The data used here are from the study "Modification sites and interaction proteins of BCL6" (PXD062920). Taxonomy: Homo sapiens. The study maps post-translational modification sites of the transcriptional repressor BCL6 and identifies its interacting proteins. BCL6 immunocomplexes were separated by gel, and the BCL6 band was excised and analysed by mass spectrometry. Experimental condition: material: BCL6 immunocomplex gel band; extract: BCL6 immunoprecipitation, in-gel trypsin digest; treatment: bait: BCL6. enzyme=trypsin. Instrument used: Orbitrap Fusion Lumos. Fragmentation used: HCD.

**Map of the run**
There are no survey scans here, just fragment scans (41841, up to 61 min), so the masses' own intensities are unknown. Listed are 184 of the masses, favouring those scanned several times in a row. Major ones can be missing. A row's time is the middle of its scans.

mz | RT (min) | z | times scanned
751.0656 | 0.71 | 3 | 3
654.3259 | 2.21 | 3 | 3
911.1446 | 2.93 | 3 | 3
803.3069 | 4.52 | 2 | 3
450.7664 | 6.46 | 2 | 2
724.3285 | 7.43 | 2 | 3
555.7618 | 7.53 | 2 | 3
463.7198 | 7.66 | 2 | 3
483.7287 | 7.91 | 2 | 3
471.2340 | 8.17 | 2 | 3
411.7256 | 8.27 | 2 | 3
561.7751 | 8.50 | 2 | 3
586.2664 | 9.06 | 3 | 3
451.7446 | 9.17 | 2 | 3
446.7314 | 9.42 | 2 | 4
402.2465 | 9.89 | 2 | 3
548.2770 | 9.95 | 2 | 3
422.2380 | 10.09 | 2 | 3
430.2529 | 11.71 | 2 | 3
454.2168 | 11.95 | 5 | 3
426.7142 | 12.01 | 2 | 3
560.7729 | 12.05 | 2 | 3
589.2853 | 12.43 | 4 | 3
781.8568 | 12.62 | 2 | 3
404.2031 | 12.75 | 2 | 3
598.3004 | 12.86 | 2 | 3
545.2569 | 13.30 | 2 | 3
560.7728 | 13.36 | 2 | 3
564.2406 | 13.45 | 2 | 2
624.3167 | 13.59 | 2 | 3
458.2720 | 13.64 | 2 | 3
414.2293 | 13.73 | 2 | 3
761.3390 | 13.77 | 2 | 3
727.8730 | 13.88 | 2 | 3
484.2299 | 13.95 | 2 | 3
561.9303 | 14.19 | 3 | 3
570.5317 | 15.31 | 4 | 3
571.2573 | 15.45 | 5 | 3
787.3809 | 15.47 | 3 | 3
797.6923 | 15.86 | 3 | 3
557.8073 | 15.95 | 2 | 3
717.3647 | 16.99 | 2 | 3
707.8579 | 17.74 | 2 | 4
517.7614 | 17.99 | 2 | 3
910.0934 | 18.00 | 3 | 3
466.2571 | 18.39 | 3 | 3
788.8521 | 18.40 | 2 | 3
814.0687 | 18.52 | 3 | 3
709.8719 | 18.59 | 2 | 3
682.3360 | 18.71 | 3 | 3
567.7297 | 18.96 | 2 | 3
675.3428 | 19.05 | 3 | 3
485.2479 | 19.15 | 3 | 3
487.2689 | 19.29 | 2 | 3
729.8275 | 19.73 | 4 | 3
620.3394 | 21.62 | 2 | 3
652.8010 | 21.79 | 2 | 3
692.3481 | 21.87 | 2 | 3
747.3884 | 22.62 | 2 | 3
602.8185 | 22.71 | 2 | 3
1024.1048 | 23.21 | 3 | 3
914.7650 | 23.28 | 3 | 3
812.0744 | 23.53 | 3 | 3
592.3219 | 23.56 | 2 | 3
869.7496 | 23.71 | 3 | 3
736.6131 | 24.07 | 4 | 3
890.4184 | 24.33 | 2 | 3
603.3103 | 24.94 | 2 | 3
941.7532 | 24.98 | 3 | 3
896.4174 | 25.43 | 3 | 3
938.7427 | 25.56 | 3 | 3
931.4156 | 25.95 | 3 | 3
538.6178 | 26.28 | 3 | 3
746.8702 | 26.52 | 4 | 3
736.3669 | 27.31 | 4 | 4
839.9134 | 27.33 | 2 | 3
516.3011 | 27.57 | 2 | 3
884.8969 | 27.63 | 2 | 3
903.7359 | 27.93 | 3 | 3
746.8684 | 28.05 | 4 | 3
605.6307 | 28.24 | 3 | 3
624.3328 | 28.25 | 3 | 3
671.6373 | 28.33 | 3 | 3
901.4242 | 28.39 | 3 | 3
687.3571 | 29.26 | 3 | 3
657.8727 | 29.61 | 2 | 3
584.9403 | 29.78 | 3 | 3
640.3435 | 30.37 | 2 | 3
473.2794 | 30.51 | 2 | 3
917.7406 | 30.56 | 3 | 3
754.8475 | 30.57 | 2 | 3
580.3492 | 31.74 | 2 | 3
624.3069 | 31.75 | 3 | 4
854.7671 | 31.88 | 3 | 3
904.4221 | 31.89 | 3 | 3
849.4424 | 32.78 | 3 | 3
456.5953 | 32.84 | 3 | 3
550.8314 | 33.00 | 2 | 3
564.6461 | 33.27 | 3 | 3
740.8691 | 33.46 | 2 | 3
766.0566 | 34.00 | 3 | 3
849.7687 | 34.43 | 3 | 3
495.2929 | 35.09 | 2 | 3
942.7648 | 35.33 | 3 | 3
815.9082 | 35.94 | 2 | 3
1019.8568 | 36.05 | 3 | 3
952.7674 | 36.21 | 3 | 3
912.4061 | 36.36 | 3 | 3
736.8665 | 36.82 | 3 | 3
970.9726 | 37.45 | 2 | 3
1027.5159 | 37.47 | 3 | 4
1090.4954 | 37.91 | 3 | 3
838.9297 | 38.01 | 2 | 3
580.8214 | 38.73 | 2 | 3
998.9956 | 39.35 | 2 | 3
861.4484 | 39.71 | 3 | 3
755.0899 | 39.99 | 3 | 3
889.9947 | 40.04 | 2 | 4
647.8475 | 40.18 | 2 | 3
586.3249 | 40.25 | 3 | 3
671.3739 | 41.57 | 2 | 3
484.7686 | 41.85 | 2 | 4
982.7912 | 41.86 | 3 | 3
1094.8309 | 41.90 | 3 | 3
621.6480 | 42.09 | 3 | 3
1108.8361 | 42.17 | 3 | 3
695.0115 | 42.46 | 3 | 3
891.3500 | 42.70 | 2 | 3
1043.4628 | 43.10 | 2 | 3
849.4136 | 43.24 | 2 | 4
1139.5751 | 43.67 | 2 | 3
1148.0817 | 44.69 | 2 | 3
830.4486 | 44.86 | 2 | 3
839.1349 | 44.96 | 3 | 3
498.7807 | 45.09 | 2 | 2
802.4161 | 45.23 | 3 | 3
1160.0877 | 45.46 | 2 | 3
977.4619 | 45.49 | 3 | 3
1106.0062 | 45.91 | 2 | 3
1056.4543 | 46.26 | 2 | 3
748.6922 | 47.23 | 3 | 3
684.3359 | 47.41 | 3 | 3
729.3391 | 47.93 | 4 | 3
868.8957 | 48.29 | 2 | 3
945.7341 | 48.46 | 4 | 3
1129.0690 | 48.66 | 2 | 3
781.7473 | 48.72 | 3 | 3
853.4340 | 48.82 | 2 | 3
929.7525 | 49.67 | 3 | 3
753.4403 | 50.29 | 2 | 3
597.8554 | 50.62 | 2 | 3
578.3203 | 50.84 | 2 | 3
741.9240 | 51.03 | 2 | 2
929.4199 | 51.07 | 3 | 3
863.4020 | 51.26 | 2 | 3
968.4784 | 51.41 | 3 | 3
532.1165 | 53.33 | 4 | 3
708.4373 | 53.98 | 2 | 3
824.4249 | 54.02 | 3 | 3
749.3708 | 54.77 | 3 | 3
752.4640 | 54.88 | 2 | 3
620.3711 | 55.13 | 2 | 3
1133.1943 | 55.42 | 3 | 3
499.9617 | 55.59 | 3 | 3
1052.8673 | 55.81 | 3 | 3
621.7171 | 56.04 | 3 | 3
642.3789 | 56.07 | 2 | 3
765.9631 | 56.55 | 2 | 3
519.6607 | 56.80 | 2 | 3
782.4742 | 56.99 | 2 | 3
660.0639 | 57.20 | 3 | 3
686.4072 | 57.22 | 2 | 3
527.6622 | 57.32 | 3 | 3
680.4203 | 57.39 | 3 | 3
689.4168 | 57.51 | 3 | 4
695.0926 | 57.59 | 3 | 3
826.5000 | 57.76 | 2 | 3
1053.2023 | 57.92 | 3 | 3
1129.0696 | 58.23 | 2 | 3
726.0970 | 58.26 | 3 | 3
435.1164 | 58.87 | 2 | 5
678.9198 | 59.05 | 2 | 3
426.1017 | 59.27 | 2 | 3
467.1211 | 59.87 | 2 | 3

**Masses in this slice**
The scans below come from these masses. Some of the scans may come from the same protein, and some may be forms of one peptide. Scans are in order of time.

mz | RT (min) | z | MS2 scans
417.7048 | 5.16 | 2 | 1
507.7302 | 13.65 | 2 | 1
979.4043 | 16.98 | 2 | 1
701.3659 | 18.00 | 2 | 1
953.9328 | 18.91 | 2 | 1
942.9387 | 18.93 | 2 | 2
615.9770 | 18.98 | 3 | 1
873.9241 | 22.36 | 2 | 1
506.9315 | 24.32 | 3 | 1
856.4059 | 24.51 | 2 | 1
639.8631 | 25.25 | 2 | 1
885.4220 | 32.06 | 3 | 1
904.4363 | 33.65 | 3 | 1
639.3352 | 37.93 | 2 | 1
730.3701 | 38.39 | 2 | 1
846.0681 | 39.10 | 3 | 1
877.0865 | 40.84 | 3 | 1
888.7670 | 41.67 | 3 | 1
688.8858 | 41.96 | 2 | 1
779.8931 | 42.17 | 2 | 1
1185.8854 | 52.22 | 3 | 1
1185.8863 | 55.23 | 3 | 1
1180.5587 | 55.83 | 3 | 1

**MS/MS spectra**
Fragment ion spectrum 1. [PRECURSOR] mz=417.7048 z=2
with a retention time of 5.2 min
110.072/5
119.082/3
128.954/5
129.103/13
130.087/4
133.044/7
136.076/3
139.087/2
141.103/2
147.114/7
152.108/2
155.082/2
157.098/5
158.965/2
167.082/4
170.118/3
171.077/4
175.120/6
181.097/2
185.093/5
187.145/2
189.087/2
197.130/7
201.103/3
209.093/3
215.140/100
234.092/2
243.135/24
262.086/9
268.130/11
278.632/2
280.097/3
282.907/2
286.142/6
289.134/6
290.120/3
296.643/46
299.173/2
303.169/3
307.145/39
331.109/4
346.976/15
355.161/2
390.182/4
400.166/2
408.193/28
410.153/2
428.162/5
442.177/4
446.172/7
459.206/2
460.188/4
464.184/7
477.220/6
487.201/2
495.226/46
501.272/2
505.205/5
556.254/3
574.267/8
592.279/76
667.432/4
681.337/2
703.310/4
Interpretation: LEPSTC(+57.02)K - 99%
Protein: Ribosomal biogenesis protein LAS1L (LAS1L, Q9Y4W2)
Annotation: 147.114 -> y(1), 307.145 -> y(2), 408.193 -> y(3), 495.226 -> y(4), 592.279 -> y(5), 296.643 -> y(5)++, 243.135 -> b(2), 129.103 -> y(1)-H2O, 130.087 -> y(1)-NH3, 289.134 -> y(2)-H2O, 290.120 -> y(2)-NH3, 390.182 -> y(3)-H2O, 477.220 -> y(4)-H2O, 574.267 -> y(5)-H2O, 703.310 -> y(6)-H2O, 215.140 -> a(2), 157.098 -> internal PS-CO, 167.082 -> internal PS-H2O, 171.077 -> internal ST-H2O, 185.093 -> internal PS, 189.087 -> internal ST, 234.092 -> internal TC(+57.02)-CO, 262.086 -> internal TC(+57.02), 268.130 -> internal PST-H2O, 286.142 -> internal PST, 446.172 -> internal PSTC(+57.02), 133.044 -> imm. C(cam)

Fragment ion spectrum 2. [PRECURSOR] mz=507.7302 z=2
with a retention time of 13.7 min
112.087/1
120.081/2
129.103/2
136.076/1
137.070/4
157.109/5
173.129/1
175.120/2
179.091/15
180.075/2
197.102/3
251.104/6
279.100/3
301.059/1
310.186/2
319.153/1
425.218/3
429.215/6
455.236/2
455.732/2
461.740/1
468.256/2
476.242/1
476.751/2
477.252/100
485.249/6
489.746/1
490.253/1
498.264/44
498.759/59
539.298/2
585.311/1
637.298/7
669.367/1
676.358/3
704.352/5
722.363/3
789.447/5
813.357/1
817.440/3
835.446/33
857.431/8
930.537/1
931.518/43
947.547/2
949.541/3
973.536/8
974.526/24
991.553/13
Interpretation: DYVPDSYR - 90%
Protein: Protein PRRC2B (PRRC2B, Q5JSZ5)
Annotation: 175.120 -> y(1), 425.218 -> y(3), 637.298 -> y(5), 319.153 -> y(5)++, 279.100 -> b(2), 157.109 -> y(1)-H2O, 251.104 -> a(2), 112.087 -> imm. R-NH3, 136.076 -> imm. Y

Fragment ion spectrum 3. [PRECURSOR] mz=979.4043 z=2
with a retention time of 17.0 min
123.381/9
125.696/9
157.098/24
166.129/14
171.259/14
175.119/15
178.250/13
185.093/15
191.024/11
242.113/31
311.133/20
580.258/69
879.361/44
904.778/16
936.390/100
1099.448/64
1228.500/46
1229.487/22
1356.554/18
Interpretation: SPGSSWQEYGPSDTC(+57.02)GSR - 99%
Protein: Protein PRRC2B (PRRC2B, Q5JSZ5)
Annotation: 175.119 -> y(1), 580.258 -> y(5), 879.361 -> y(8), 936.390 -> y(9), 1099.448 -> y(10), 1228.500 -> y(11), 1356.554 -> y(12), 185.093 -> b(2), 242.113 -> b(3), 311.133 -> b(4)-H2O, 157.098 -> a(2)

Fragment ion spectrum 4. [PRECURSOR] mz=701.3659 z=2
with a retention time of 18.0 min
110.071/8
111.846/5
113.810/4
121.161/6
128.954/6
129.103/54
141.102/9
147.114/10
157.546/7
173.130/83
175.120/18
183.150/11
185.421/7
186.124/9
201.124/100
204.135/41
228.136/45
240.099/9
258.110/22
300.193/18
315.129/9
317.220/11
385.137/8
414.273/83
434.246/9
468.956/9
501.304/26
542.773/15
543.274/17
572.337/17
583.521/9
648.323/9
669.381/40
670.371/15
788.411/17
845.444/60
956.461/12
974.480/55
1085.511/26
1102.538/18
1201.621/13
Interpretation: SLVQEGSEASPIGK - 99%
Protein: Ribosomal biogenesis protein LAS1L (LAS1L, Q9Y4W2)
Annotation: 147.114 -> y(1), 204.135 -> y(2), 317.220 -> y(3), 414.273 -> y(4), 501.304 -> y(5), 572.337 -> y(6), 788.411 -> y(8), 845.444 -> y(9), 974.480 -> y(10), 1102.538 -> y(11), 1201.621 -> y(12), 201.124 -> b(2), 300.193 -> b(3), 1085.511 -> b(11), 129.103 -> y(1)-H2O, 186.124 -> y(2)-H2O, 956.461 -> y(10)-H2O, 542.773 -> y(11)-H2O++, 173.130 -> a(2), 228.136 -> internal VQ, 240.099 -> internal QE-H2O, 258.110 -> internal QE, 315.129 -> internal QEG, 543.274 -> y(11)-H2O++ isotope

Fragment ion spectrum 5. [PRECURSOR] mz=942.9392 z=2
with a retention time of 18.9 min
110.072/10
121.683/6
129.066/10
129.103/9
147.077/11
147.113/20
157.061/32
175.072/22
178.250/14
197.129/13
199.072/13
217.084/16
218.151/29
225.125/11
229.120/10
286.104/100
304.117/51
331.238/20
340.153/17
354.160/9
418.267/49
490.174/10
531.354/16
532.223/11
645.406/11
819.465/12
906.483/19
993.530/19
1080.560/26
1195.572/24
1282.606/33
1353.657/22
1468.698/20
Interpretation: SSELDASDSSSSSNLSLAK - 99%
Protein: MAP/microtubule affinity-regulating kinase 3 (MARK3, P27448)
Annotation: 147.113 -> y(1), 218.151 -> y(2), 331.238 -> y(3), 418.267 -> y(4), 531.354 -> y(5), 645.406 -> y(6), 819.465 -> y(8), 906.483 -> y(9), 993.530 -> y(10), 1080.560 -> y(11), 1195.572 -> y(12), 1282.606 -> y(13), 1353.657 -> y(14), 1468.698 -> y(15), 175.072 -> b(2), 304.117 -> b(3), 532.223 -> b(5), 129.103 -> y(1)-H2O, 157.061 -> b(2)-H2O, 286.104 -> b(3)-H2O, 147.077 -> a(2), 199.072 -> internal SE-H2O, 217.084 -> internal SE, 229.120 -> internal LD

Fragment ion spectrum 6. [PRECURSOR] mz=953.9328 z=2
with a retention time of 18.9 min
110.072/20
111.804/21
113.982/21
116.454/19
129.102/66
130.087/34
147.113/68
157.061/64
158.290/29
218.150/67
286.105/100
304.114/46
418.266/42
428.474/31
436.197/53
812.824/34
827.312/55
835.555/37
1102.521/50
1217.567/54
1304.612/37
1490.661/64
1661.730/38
Interpretation: SSELDASDSSSSSNLSLAK + a sodium ion in place of a proton (+21.982 Da) (site open) - 40%
Protein: MAP/microtubule affinity-regulating kinase 3 (MARK3, P27448), if the peptide is right
Annotation: 147.113 -> y(1), 218.150 -> y(2), 418.266 -> y(4), 1217.567 -> y(12), 1304.612 -> y(13), 1490.661 -> y(15), 304.114 -> b(3), 827.312 -> b(8), 129.102 -> y(1)-H2O, 130.087 -> y(1)-NH3, 157.061 -> b(2)-H2O, 286.105 -> b(3)-H2O

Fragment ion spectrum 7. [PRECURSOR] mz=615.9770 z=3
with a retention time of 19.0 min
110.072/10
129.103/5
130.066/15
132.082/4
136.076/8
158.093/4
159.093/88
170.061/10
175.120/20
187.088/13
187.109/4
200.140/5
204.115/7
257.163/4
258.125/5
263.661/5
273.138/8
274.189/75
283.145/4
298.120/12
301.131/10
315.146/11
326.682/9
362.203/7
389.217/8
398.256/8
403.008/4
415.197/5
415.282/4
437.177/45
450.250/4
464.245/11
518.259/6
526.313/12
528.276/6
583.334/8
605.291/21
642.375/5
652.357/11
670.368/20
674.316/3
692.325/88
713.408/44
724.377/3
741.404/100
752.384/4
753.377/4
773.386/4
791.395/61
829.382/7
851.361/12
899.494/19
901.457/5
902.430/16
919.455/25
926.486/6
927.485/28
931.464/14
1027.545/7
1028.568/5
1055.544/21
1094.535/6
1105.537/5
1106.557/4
Interpretation: RGALQGSAWQVSSEDVR - 99%
Protein: Ribosomal biogenesis protein LAS1L (LAS1L, Q9Y4W2)
Annotation: 175.120 -> y(1), 274.189 -> y(2), 389.217 -> y(3), 518.259 -> y(4), 605.291 -> y(5), 692.325 -> y(6), 791.395 -> y(7), 919.455 -> y(8), 1105.537 -> y(9), 398.256 -> b(4), 526.313 -> b(5), 263.661 -> b(5)++, 583.334 -> b(6), 670.368 -> b(7), 741.404 -> b(8), 927.485 -> b(9), 464.245 -> b(9)++, 1055.544 -> b(10), 528.276 -> b(10)++, 158.093 -> y(1)-NH3, 257.163 -> y(2)-NH3, 674.316 -> y(6)-H2O, 773.386 -> y(7)-H2O, 902.430 -> y(8)-NH3, 652.357 -> b(7)-H2O, 326.682 -> b(7)-H2O++, 724.377 -> b(8)-NH3, 362.203 -> b(8)-H2O++, 642.375 -> a(7), 713.408 -> a(8), 899.494 -> a(9), 1027.545 -> a(10), 187.109 -> internal VS, 258.125 -> internal AW, 315.146 -> internal WQ, 159.093 -> imm. W

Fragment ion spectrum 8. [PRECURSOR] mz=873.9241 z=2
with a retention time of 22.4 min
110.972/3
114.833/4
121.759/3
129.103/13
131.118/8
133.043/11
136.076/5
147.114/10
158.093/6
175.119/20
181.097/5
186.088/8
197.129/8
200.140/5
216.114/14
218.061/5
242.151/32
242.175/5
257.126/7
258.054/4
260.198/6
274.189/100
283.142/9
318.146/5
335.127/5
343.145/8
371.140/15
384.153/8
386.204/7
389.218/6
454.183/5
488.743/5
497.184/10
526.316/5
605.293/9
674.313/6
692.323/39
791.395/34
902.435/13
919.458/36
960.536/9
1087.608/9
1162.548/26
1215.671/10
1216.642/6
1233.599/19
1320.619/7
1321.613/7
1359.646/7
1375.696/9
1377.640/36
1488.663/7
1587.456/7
Interpretation: no reliable match

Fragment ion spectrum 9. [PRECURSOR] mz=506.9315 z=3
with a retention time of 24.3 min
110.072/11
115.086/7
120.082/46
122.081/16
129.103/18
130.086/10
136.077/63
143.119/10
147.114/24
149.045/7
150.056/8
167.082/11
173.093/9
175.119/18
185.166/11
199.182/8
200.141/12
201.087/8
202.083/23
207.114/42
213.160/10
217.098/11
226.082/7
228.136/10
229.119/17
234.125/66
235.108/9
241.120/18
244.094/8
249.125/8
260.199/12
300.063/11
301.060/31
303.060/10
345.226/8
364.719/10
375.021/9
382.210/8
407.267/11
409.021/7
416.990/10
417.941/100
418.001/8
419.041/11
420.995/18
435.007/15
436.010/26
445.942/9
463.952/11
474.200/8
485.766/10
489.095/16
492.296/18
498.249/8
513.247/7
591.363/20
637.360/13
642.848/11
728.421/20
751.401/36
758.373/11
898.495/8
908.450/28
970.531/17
Interpretation: AYSNLGNAHVFLGR - 99%
Protein: G-protein-signaling modulator 1 (GPSM1, Q86YR5)
Annotation: 175.119 -> y(1), 345.226 -> y(3), 492.296 -> y(4), 591.363 -> y(5), 728.421 -> y(6), 364.719 -> y(6)++, 970.531 -> y(9), 485.766 -> y(9)++, 642.848 -> y(12)++, 235.108 -> b(2), 217.098 -> b(2)-H2O, 207.114 -> a(2), 110.072 -> imm. H, 120.082 -> imm. F, 136.077 -> imm. Y

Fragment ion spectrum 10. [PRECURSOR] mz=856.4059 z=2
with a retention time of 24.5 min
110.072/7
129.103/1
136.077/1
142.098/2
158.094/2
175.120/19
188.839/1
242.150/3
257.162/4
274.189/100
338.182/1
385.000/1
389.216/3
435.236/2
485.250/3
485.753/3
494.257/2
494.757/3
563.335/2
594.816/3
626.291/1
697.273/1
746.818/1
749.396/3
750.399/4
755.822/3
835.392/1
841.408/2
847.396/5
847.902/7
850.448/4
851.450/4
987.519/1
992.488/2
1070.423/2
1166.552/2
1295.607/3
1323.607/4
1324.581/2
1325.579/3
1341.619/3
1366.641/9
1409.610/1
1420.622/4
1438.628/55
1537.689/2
Interpretation: not identified

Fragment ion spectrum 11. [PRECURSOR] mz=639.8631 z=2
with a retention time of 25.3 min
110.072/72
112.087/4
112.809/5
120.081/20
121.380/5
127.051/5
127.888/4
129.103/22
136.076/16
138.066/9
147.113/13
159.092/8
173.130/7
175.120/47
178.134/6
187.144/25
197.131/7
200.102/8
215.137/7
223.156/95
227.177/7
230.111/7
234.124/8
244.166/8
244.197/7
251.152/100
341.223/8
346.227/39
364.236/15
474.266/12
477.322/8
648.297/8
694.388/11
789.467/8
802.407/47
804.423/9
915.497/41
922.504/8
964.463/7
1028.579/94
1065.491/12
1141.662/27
Interpretation: HLLIAQELADR - 99%
Protein: G-protein-signaling modulator 1 (GPSM1, Q86YR5)
Annotation: 175.120 -> y(1), 474.266 -> y(4), 802.407 -> y(7), 915.497 -> y(8), 1028.579 -> y(9), 1141.662 -> y(10), 251.152 -> b(2), 364.236 -> b(3), 477.322 -> b(4), 346.227 -> b(3)-H2O, 223.156 -> a(2), 200.102 -> internal AQ, 227.177 -> internal LL, 110.072 -> imm. H, 112.087 -> imm. R-NH3

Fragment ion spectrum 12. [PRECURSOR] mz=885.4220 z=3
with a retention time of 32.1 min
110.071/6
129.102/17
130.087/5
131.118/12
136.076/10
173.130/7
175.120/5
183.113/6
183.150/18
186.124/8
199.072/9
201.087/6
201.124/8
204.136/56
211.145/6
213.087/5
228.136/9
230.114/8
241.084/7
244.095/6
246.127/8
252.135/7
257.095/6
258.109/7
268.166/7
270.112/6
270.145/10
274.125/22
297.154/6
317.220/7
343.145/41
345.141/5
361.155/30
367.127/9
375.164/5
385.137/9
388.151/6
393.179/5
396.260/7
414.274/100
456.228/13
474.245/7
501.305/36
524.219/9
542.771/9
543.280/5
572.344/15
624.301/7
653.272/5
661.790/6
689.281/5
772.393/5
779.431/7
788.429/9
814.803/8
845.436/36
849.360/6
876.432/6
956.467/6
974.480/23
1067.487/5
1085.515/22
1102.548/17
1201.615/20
Compared with scan 4, this peptide measures about 1252.53 Da heavier. Recurring here: scan 4's y(3), y(4), y(5), y(6), y(9), y(10), y(11) and y(12).
Interpretation: IC(+57.02)SIYTQSGENSLVQEGSEASPIGK - 99%
Protein: Ribosomal biogenesis protein LAS1L (LAS1L, Q9Y4W2)
Annotation: 204.136 -> y(2), 317.220 -> y(3), 414.274 -> y(4), 501.305 -> y(5), 572.344 -> y(6), 788.429 -> y(8), 845.436 -> y(9), 974.480 -> y(10), 1102.548 -> y(11), 1201.615 -> y(12), 274.125 -> b(2), 361.155 -> b(3), 474.245 -> b(4), 129.102 -> y(1)-H2O, 130.087 -> y(1)-NH3, 186.124 -> y(2)-H2O, 396.260 -> y(4)-H2O, 956.467 -> y(10)-H2O, 1085.515 -> y(11)-NH3, 542.771 -> y(11)-H2O++, 343.145 -> b(3)-H2O, 456.228 -> b(4)-H2O, 246.127 -> a(2), 173.130 -> internal SI-CO, 183.113 -> internal SI-H2O, 183.150 -> internal PI-CO, 201.087 -> internal EA, 201.124 -> internal SI, 211.145 -> internal PI, 228.136 -> internal VQ, 230.114 -> internal TQ, 244.095 -> internal EN, 258.109 -> internal QE, 268.166 -> internal PIG, 345.141 -> internal GSEA, 388.151 -> internal SGEN, 393.179 -> internal YTQ, 524.219 -> internal C(+57.02)SIY, 136.076 -> imm. Y

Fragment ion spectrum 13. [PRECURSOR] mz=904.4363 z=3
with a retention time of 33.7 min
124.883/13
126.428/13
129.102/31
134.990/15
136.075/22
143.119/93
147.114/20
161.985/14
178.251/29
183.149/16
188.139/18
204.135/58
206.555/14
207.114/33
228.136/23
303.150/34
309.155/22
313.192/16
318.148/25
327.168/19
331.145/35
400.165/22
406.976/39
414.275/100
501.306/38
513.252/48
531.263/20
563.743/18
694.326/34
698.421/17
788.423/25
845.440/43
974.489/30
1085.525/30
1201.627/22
Interpretation: (+57.02)-IC(+57.02)SIYTQSGENSLVQEGSEASPIGK - 40%
Protein: Ribosomal biogenesis protein LAS1L (LAS1L, Q9Y4W2), if the peptide is right
Annotation: 147.114 -> y(1), 204.135 -> y(2), 414.275 -> y(4), 501.306 -> y(5), 788.423 -> y(8), 845.440 -> y(9), 974.489 -> y(10), 1201.627 -> y(12), 331.145 -> b(2), 531.263 -> b(4), 694.326 -> b(5), 129.102 -> y(1)-H2O, 1085.525 -> y(11)-NH3, 400.165 -> b(3)-H2O, 513.252 -> b(4)-H2O, 143.119 -> a(1), 303.150 -> a(2), 228.136 -> internal VQ, 136.075 -> imm. Y

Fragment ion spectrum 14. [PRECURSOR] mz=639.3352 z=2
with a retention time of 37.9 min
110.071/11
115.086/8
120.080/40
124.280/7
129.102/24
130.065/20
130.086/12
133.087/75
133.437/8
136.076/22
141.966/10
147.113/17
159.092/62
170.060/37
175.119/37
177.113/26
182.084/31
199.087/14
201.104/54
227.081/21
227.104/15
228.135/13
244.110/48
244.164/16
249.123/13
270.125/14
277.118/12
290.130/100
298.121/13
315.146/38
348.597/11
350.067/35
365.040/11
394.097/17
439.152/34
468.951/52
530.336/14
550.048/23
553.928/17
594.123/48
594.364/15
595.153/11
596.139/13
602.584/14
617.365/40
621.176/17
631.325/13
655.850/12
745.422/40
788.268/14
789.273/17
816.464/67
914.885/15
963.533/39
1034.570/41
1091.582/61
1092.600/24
Interpretation: WGAFAQSILER - 99%
Protein: DNA topoisomerase 3-alpha (TOP3A, Q13472)
Annotation: 175.119 -> y(1), 530.336 -> y(4), 617.365 -> y(5), 745.422 -> y(6), 816.464 -> y(7), 963.533 -> y(8), 1034.570 -> y(9), 1091.582 -> y(10), 244.110 -> b(2), 315.146 -> b(3), 120.080 -> imm. F, 159.092 -> imm. W

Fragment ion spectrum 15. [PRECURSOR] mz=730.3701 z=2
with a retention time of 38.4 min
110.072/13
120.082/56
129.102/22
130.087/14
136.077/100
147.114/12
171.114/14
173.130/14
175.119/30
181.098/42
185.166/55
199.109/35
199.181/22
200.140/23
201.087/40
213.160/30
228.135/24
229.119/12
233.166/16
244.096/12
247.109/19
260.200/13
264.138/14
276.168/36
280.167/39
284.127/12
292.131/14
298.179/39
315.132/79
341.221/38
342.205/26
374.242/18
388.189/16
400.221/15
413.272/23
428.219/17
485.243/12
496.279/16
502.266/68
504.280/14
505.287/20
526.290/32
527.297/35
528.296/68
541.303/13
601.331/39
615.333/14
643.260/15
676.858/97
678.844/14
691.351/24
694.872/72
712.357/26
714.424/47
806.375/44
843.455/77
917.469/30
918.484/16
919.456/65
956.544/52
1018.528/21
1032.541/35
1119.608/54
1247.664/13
Interpretation: AENLLLDADMNIK - 90%
Protein: MAP/microtubule affinity-regulating kinase 3 (MARK3, P27448) (or a close relative)
Annotation: 147.114 -> y(1), 260.200 -> y(2), 374.242 -> y(3), 505.287 -> y(4), 691.351 -> y(6), 806.375 -> y(7), 919.456 -> y(8), 1032.541 -> y(9), 694.872 -> y(12)++, 201.087 -> b(2), 315.132 -> b(3), 428.219 -> b(4), 541.303 -> b(5), 129.102 -> y(1)-H2O, 130.087 -> y(1)-NH3, 400.221 -> a(4)

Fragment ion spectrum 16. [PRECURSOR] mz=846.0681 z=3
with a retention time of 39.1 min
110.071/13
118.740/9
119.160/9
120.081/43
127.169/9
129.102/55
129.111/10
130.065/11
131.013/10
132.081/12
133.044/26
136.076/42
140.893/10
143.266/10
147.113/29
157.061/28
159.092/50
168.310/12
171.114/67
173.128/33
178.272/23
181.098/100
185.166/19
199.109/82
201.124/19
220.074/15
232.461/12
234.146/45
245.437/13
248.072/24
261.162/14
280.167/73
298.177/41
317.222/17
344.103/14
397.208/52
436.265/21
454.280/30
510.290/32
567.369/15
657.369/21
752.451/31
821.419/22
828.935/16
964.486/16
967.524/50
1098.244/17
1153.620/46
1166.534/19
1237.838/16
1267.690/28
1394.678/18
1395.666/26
Interpretation: C(+57.02)SNSSSSNFEGLLWSQGQLHGLK - 90%
Protein: Ribosomal biogenesis protein LAS1L (LAS1L, Q9Y4W2)
Annotation: 147.113 -> y(1), 317.222 -> y(3), 454.280 -> y(4), 567.369 -> y(5), 752.451 -> y(7), 967.524 -> y(9), 1153.620 -> y(10), 248.072 -> b(2), 129.102 -> y(1)-H2O, 344.103 -> b(3)-H2O, 133.044 -> a(1), 220.074 -> a(2), 110.071 -> imm. H, 120.081 -> imm. F, 159.092 -> imm. W

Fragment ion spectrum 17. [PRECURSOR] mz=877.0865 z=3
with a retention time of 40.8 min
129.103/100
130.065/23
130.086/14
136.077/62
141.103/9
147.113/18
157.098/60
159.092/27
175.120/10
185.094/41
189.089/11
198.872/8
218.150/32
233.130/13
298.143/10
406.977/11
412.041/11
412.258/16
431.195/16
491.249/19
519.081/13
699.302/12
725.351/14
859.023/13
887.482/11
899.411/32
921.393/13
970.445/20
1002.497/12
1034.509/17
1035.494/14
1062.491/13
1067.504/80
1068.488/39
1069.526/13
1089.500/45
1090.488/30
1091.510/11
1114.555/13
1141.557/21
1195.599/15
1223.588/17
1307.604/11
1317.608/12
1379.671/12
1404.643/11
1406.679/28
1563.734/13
Interpretation: SPYTLDSLYWSVKPASSSFGSEAK with a sodium ion in place of a proton (+21.982 Da) (unlocalised) - 90%
Protein: Ribosomal biogenesis protein LAS1L (LAS1L, Q9Y4W2)
Annotation: 147.113 -> y(1), 218.150 -> y(2), 491.249 -> y(5), 725.351 -> y(7), 970.445 -> y(10), 1067.504 -> y(11), 1195.599 -> y(12), 1141.557 -> y(21)++, 185.094 -> b(2), 699.302 -> b(6), 899.411 -> b(8), 1062.491 -> b(9), 129.103 -> y(1)-H2O, 130.086 -> y(1)-NH3, 431.195 -> b(4)-H2O, 1089.500 -> b(20)-H2O++, 157.098 -> a(2), 412.258 -> internal SVKP, 136.077 -> imm. Y, 159.092 -> imm. W

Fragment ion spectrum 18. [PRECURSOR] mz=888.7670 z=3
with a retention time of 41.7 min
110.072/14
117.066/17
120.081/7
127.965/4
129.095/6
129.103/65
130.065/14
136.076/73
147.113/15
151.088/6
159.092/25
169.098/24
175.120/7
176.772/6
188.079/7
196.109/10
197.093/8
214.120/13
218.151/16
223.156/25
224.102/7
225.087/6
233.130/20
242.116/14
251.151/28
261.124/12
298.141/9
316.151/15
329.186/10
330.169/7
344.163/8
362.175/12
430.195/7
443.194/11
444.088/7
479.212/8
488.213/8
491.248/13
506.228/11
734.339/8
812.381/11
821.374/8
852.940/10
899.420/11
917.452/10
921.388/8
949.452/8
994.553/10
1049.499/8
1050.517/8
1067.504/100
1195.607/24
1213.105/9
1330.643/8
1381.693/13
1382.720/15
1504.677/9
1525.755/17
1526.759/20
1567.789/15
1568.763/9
Relative to scan 17, the neutral mass is about 35.04 Da heavier. Shared peaks include that scan's y(1), y(2), y(5), y(11) and y(12). Shifted by that mass: scan 17's b(6) to 734.339.
Interpretation: (+57.02)-SPYTLDSLYWSVKPASSSFGSEAK - 70%
Protein: Ribosomal biogenesis protein LAS1L (LAS1L, Q9Y4W2), if the peptide is right
Annotation: 147.113 -> y(1), 218.151 -> y(2), 491.248 -> y(5), 812.381 -> y(8), 899.420 -> y(9), 1067.504 -> y(11), 1195.607 -> y(12), 1381.693 -> y(14), 1567.789 -> y(15), 242.116 -> b(2), 506.228 -> b(4), 734.339 -> b(6), 821.374 -> b(7), 129.103 -> y(1)-H2O, 329.186 -> y(3)-H2O, 330.169 -> y(3)-NH3, 1049.499 -> y(11)-H2O, 224.102 -> b(2)-H2O, 488.213 -> b(4)-H2O, 117.066 -> a(1), 214.120 -> a(2), 169.098 -> internal PA, 233.130 -> internal PY-CO, 261.124 -> internal PY, 298.141 -> internal LDS-H2O, 316.151 -> internal LDS, 344.163 -> internal PYT-H2O, 362.175 -> internal PYT, 430.195 -> internal PASSS, 479.212 -> internal DSLY, 120.081 -> imm. F, 136.076 -> imm. Y, 159.092 -> imm. W

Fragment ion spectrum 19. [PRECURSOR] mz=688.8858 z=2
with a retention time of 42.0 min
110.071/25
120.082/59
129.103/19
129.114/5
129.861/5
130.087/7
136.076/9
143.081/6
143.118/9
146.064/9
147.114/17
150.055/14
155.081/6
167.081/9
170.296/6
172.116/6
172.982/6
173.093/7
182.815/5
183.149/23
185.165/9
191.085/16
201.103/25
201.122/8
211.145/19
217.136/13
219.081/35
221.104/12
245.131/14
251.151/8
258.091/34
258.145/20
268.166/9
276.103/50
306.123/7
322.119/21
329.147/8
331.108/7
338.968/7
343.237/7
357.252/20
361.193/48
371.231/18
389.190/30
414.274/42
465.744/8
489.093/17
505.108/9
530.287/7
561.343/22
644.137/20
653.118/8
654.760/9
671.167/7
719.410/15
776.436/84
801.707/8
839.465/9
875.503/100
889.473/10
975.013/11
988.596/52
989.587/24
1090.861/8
Interpretation: MSGLIVGSAFGPIK - 99%
Protein: General transcription factor 3C polypeptide 4 (GTF3C4, Q9UKN8)
Annotation: 147.114 -> y(1), 357.252 -> y(3), 414.274 -> y(4), 561.343 -> y(5), 719.410 -> y(7), 776.436 -> y(8), 875.503 -> y(9), 988.596 -> y(10), 219.081 -> b(2), 276.103 -> b(3), 389.190 -> b(4), 129.103 -> y(1)-H2O, 130.087 -> y(1)-NH3, 258.091 -> b(3)-H2O, 191.085 -> a(2), 361.193 -> a(4), 155.081 -> internal GP, 183.149 -> internal PI-CO, 211.145 -> internal PI, 258.145 -> internal SGL, 268.166 -> internal GPI, 371.231 -> internal SGLI, 120.082 -> imm. F

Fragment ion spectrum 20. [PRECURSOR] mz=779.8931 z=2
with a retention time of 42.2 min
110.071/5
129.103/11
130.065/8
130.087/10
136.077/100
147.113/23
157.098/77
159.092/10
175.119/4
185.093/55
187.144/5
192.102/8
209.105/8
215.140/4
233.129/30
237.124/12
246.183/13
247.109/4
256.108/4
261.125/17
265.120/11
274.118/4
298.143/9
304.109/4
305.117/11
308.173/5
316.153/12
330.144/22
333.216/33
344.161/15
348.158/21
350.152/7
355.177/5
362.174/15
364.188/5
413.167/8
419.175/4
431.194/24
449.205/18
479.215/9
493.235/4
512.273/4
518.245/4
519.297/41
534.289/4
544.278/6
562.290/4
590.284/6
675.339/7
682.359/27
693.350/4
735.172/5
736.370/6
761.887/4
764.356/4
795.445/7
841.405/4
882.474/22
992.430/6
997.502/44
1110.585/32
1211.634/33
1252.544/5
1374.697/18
Interpretation: SPYTLDSLYWSVK - 99%
Protein: Ribosomal biogenesis protein LAS1L (LAS1L, Q9Y4W2)
Annotation: 147.113 -> y(1), 246.183 -> y(2), 333.216 -> y(3), 519.297 -> y(4), 682.359 -> y(5), 795.445 -> y(6), 882.474 -> y(7), 997.502 -> y(8), 1110.585 -> y(9), 1211.634 -> y(10), 1374.697 -> y(11), 185.093 -> b(2), 348.158 -> b(3), 449.205 -> b(4), 562.290 -> b(5), 764.356 -> b(7), 129.103 -> y(1)-H2O, 130.087 -> y(1)-NH3, 330.144 -> b(3)-H2O, 431.194 -> b(4)-H2O, 544.278 -> b(5)-H2O, 157.098 -> a(2), 187.144 -> internal TL-CO, 215.140 -> internal TL, 233.129 -> internal PY-CO, 237.124 -> internal YT-CO, 247.109 -> internal YT-H2O, 256.108 -> internal WS-H2O, 261.125 -> internal PY, 265.120 -> internal YT, 274.118 -> internal WS, 298.143 -> internal LDS-H2O, 316.153 -> internal LDS, 344.161 -> internal PYT-H2O, 350.152 -> internal YW, 362.174 -> internal PYT, 364.188 -> internal SLY, 479.215 -> internal DSLY, 493.235 -> internal YTLD, 590.284 -> internal PYTLD, 136.077 -> imm. Y, 159.092 -> imm. W

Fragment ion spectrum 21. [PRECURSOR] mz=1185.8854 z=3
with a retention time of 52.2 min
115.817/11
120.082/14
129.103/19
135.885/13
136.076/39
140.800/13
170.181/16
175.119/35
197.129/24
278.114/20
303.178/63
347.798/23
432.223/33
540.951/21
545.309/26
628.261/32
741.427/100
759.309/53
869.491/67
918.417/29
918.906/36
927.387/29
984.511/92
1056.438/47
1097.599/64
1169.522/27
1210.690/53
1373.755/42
Interpretation: MPGQTEDPAELMLENYDTM(+15.99)YLLDQPVLEQR - 65%; else MPGQTEDPAELM(+15.99)LENYDTMYLLDQPVLEQR - 25%
Localization is not certain.
Protein: Ribosomal biogenesis protein LAS1L (LAS1L, Q9Y4W2)
Annotation for the leading candidate: 175.119 -> y(1), 303.178 -> y(2), 432.223 -> y(3), 545.309 -> y(4), 741.427 -> y(6), 869.491 -> y(7), 984.511 -> y(8), 1097.599 -> y(9), 1210.690 -> y(10), 1373.755 -> y(11), 759.309 -> b(7), 927.387 -> b(9), 1056.438 -> b(10), 1169.522 -> b(11), 197.129 -> internal PV, 278.114 -> internal NY, 628.261 -> internal PGQTED, 136.076 -> imm. Y

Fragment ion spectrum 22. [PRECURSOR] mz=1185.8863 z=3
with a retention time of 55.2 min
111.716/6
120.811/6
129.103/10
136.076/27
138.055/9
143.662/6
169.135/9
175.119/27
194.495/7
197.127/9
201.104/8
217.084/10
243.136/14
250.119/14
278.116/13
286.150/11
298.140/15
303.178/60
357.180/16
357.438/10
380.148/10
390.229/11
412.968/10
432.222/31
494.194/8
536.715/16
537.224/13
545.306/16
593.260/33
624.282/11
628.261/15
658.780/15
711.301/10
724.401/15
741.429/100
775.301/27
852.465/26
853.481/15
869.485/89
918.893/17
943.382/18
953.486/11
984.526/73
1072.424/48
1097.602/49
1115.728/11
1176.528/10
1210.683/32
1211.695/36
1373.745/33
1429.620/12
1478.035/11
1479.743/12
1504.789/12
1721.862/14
Interpretation: M(+15.99)PGQTEDPAELMLENYDTMYLLDQPVLEQR - 98%
Protein: Ribosomal biogenesis protein LAS1L (LAS1L, Q9Y4W2)
Annotation: 175.119 -> y(1), 303.178 -> y(2), 432.222 -> y(3), 545.306 -> y(4), 741.429 -> y(6), 869.485 -> y(7), 984.526 -> y(8), 1097.602 -> y(9), 1210.683 -> y(10), 1373.745 -> y(11), 1504.789 -> y(12), 775.301 -> b(7), 943.382 -> b(9), 1072.424 -> b(10), 1429.620 -> b(13), 286.150 -> y(2)-NH3, 724.401 -> y(6)-NH3, 852.465 -> y(7)-NH3, 711.301 -> b(7)-CH4SO, 169.135 -> internal PV-CO, 197.127 -> internal PV, 217.084 -> internal DT, 243.136 -> internal EL, 250.119 -> internal NY-CO, 278.116 -> internal NY, 298.140 -> internal PAE, 357.180 -> internal LEN, 380.148 -> internal YDT, 494.194 -> internal NYDT, 628.261 -> internal PGQTED, 136.076 -> imm. Y, 1211.695 -> y(10) isotope

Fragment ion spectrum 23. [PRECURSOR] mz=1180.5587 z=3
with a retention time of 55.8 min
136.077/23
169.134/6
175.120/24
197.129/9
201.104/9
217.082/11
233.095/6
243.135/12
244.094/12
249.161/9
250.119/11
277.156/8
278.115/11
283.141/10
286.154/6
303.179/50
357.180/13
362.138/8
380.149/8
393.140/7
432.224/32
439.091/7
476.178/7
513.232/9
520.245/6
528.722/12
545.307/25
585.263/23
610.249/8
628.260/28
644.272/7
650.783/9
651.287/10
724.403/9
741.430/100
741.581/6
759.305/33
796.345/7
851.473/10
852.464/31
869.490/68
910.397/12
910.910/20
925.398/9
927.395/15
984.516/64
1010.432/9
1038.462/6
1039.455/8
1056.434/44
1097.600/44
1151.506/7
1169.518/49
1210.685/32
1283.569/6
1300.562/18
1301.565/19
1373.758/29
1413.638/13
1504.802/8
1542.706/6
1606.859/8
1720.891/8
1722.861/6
Compared with scan 22, the neutral mass is about 15.98 Da lighter. Shared peaks include that scan's y(4), y(6), y(7), y(8), y(9), y(10), y(11) and y(12). Shifted by that mass: that scan's b(7) to 759.305, b(9) to 927.395, b(10) to 1056.434, b(13) to 1413.638.
Interpretation: MPGQTEDPAELMLENYDTMYLLDQPVLEQR - 85%; else PMGQTEDPAELMLENYDTMYLLDQPVLEQR - 5%
The peaks leave doubt about the order of one residue pair.
Protein: Ribosomal biogenesis protein LAS1L (LAS1L, Q9Y4W2)
Annotation for the leading candidate: 175.120 -> y(1), 303.179 -> y(2), 432.224 -> y(3), 545.307 -> y(4), 741.430 -> y(6), 869.490 -> y(7), 984.516 -> y(8), 1097.600 -> y(9), 1210.685 -> y(10), 1373.758 -> y(11), 1504.802 -> y(12), 644.272 -> b(6), 759.305 -> b(7), 927.395 -> b(9), 1056.434 -> b(10), 1169.518 -> b(11), 1300.562 -> b(12), 1413.638 -> b(13), 1542.706 -> b(14), 286.154 -> y(2)-NH3, 724.403 -> y(6)-NH3, 851.473 -> y(7)-H2O, 852.464 -> y(7)-NH3, 1151.506 -> b(11)-H2O, 201.104 -> a(2), 169.134 -> internal PV-CO, 197.129 -> internal PV, 217.082 -> internal DT, 233.095 -> internal TM, 243.135 -> internal EL, 244.094 -> internal EN, 249.161 -> internal YL-CO, 250.119 -> internal NY-CO, 277.156 -> internal YL, 278.115 -> internal NY, 283.141 -> internal PGQ, 357.180 -> internal LEN, 362.138 -> internal YDT-H2O, 380.149 -> internal YDT, 393.140 -> internal NYD, 513.232 -> internal PGQTE, 520.245 -> internal LENY, 628.260 -> internal PGQTED, 136.077 -> imm. Y, 1301.565 -> b(12) isotope

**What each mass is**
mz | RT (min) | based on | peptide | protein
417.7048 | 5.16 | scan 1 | LEPSTC(+57.02)K | LAS1L
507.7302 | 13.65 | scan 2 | DYVPDSYR | PRRC2B
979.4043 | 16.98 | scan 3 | SPGSSWQEYGPSDTC(+57.02)GSR | PRRC2B
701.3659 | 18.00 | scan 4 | SLVQEGSEASPIGK | LAS1L
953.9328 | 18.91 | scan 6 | SSELDASDSSSSSNLSLAK with a sodium ion in place of a proton (+21.982 Da); the site is not settled (only a guess) | MARK3, if the peptide is right
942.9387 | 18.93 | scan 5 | SSELDASDSSSSSNLSLAK | MARK3
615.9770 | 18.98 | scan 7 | RGALQGSAWQVSSEDVR | LAS1L
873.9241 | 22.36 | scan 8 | no label | -
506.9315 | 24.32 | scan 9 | AYSNLGNAHVFLGR | GPSM1
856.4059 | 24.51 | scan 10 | no label | -
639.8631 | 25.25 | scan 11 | HLLIAQELADR | GPSM1
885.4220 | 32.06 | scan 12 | IC(+57.02)SIYTQSGENSLVQEGSEASPIGK | LAS1L
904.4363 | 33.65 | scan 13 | (+57.02)-IC(+57.02)SIYTQSGENSLVQEGSEASPIGK (only a guess) | LAS1L, if the peptide is right
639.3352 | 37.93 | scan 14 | WGAFAQSILER | TOP3A
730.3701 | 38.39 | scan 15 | AENLLLDADMNIK | MARK3 (or a close relative)
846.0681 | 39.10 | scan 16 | C(+57.02)SNSSSSNFEGLLWSQGQLHGLK | LAS1L
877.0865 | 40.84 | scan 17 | SPYTLDSLYWSVKPASSSFGSEAK with a sodium ion in place of a proton (+21.982 Da) (unlocalised) | LAS1L
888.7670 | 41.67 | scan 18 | (+57.02)-SPYTLDSLYWSVKPASSSFGSEAK (uncertain) | LAS1L, if the peptide is right
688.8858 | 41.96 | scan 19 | MSGLIVGSAFGPIK | GTF3C4
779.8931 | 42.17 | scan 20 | SPYTLDSLYWSVK | LAS1L
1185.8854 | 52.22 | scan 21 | MPGQTEDPAELMLENYDTM(+15.99)YLLDQPVLEQR (site uncertain) | LAS1L
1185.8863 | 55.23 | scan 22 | M(+15.99)PGQTEDPAELMLENYDTMYLLDQPVLEQR | LAS1L
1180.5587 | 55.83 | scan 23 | MPGQTEDPAELMLENYDTMYLLDQPVLEQR | LAS1L

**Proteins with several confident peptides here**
- Scans 1, 4, 7, 12, 16, 17, 20, 21, 22 and 23: 8 peptides of Ribosomal biogenesis protein LAS1L (LAS1L, Q9Y4W2). These scans cover residues 503-551, 630-646, 655-691 and 706-728 of its 734 residues. Scans 13 and 18 may belong here too.
- Scans 2 and 3: 2 peptides of Protein PRRC2B (PRRC2B, Q5JSZ5). These scans cover residues 1231-1248 and 1254-1261 of its 2229 residues.
- Scans 5 and 15: 2 peptides of MAP/microtubule affinity-regulating kinase 3 (MARK3, P27448). These scans cover residues 181-193 and 368-386 of its 753 residues. 1 of the peptides could also come from a close relative. Scan 6 may belong here too.
- Scans 9 and 11: 2 peptides of G-protein-signaling modulator 1 (GPSM1, Q86YR5). These scans cover residues 251-264 and 315-325 of its 675 residues.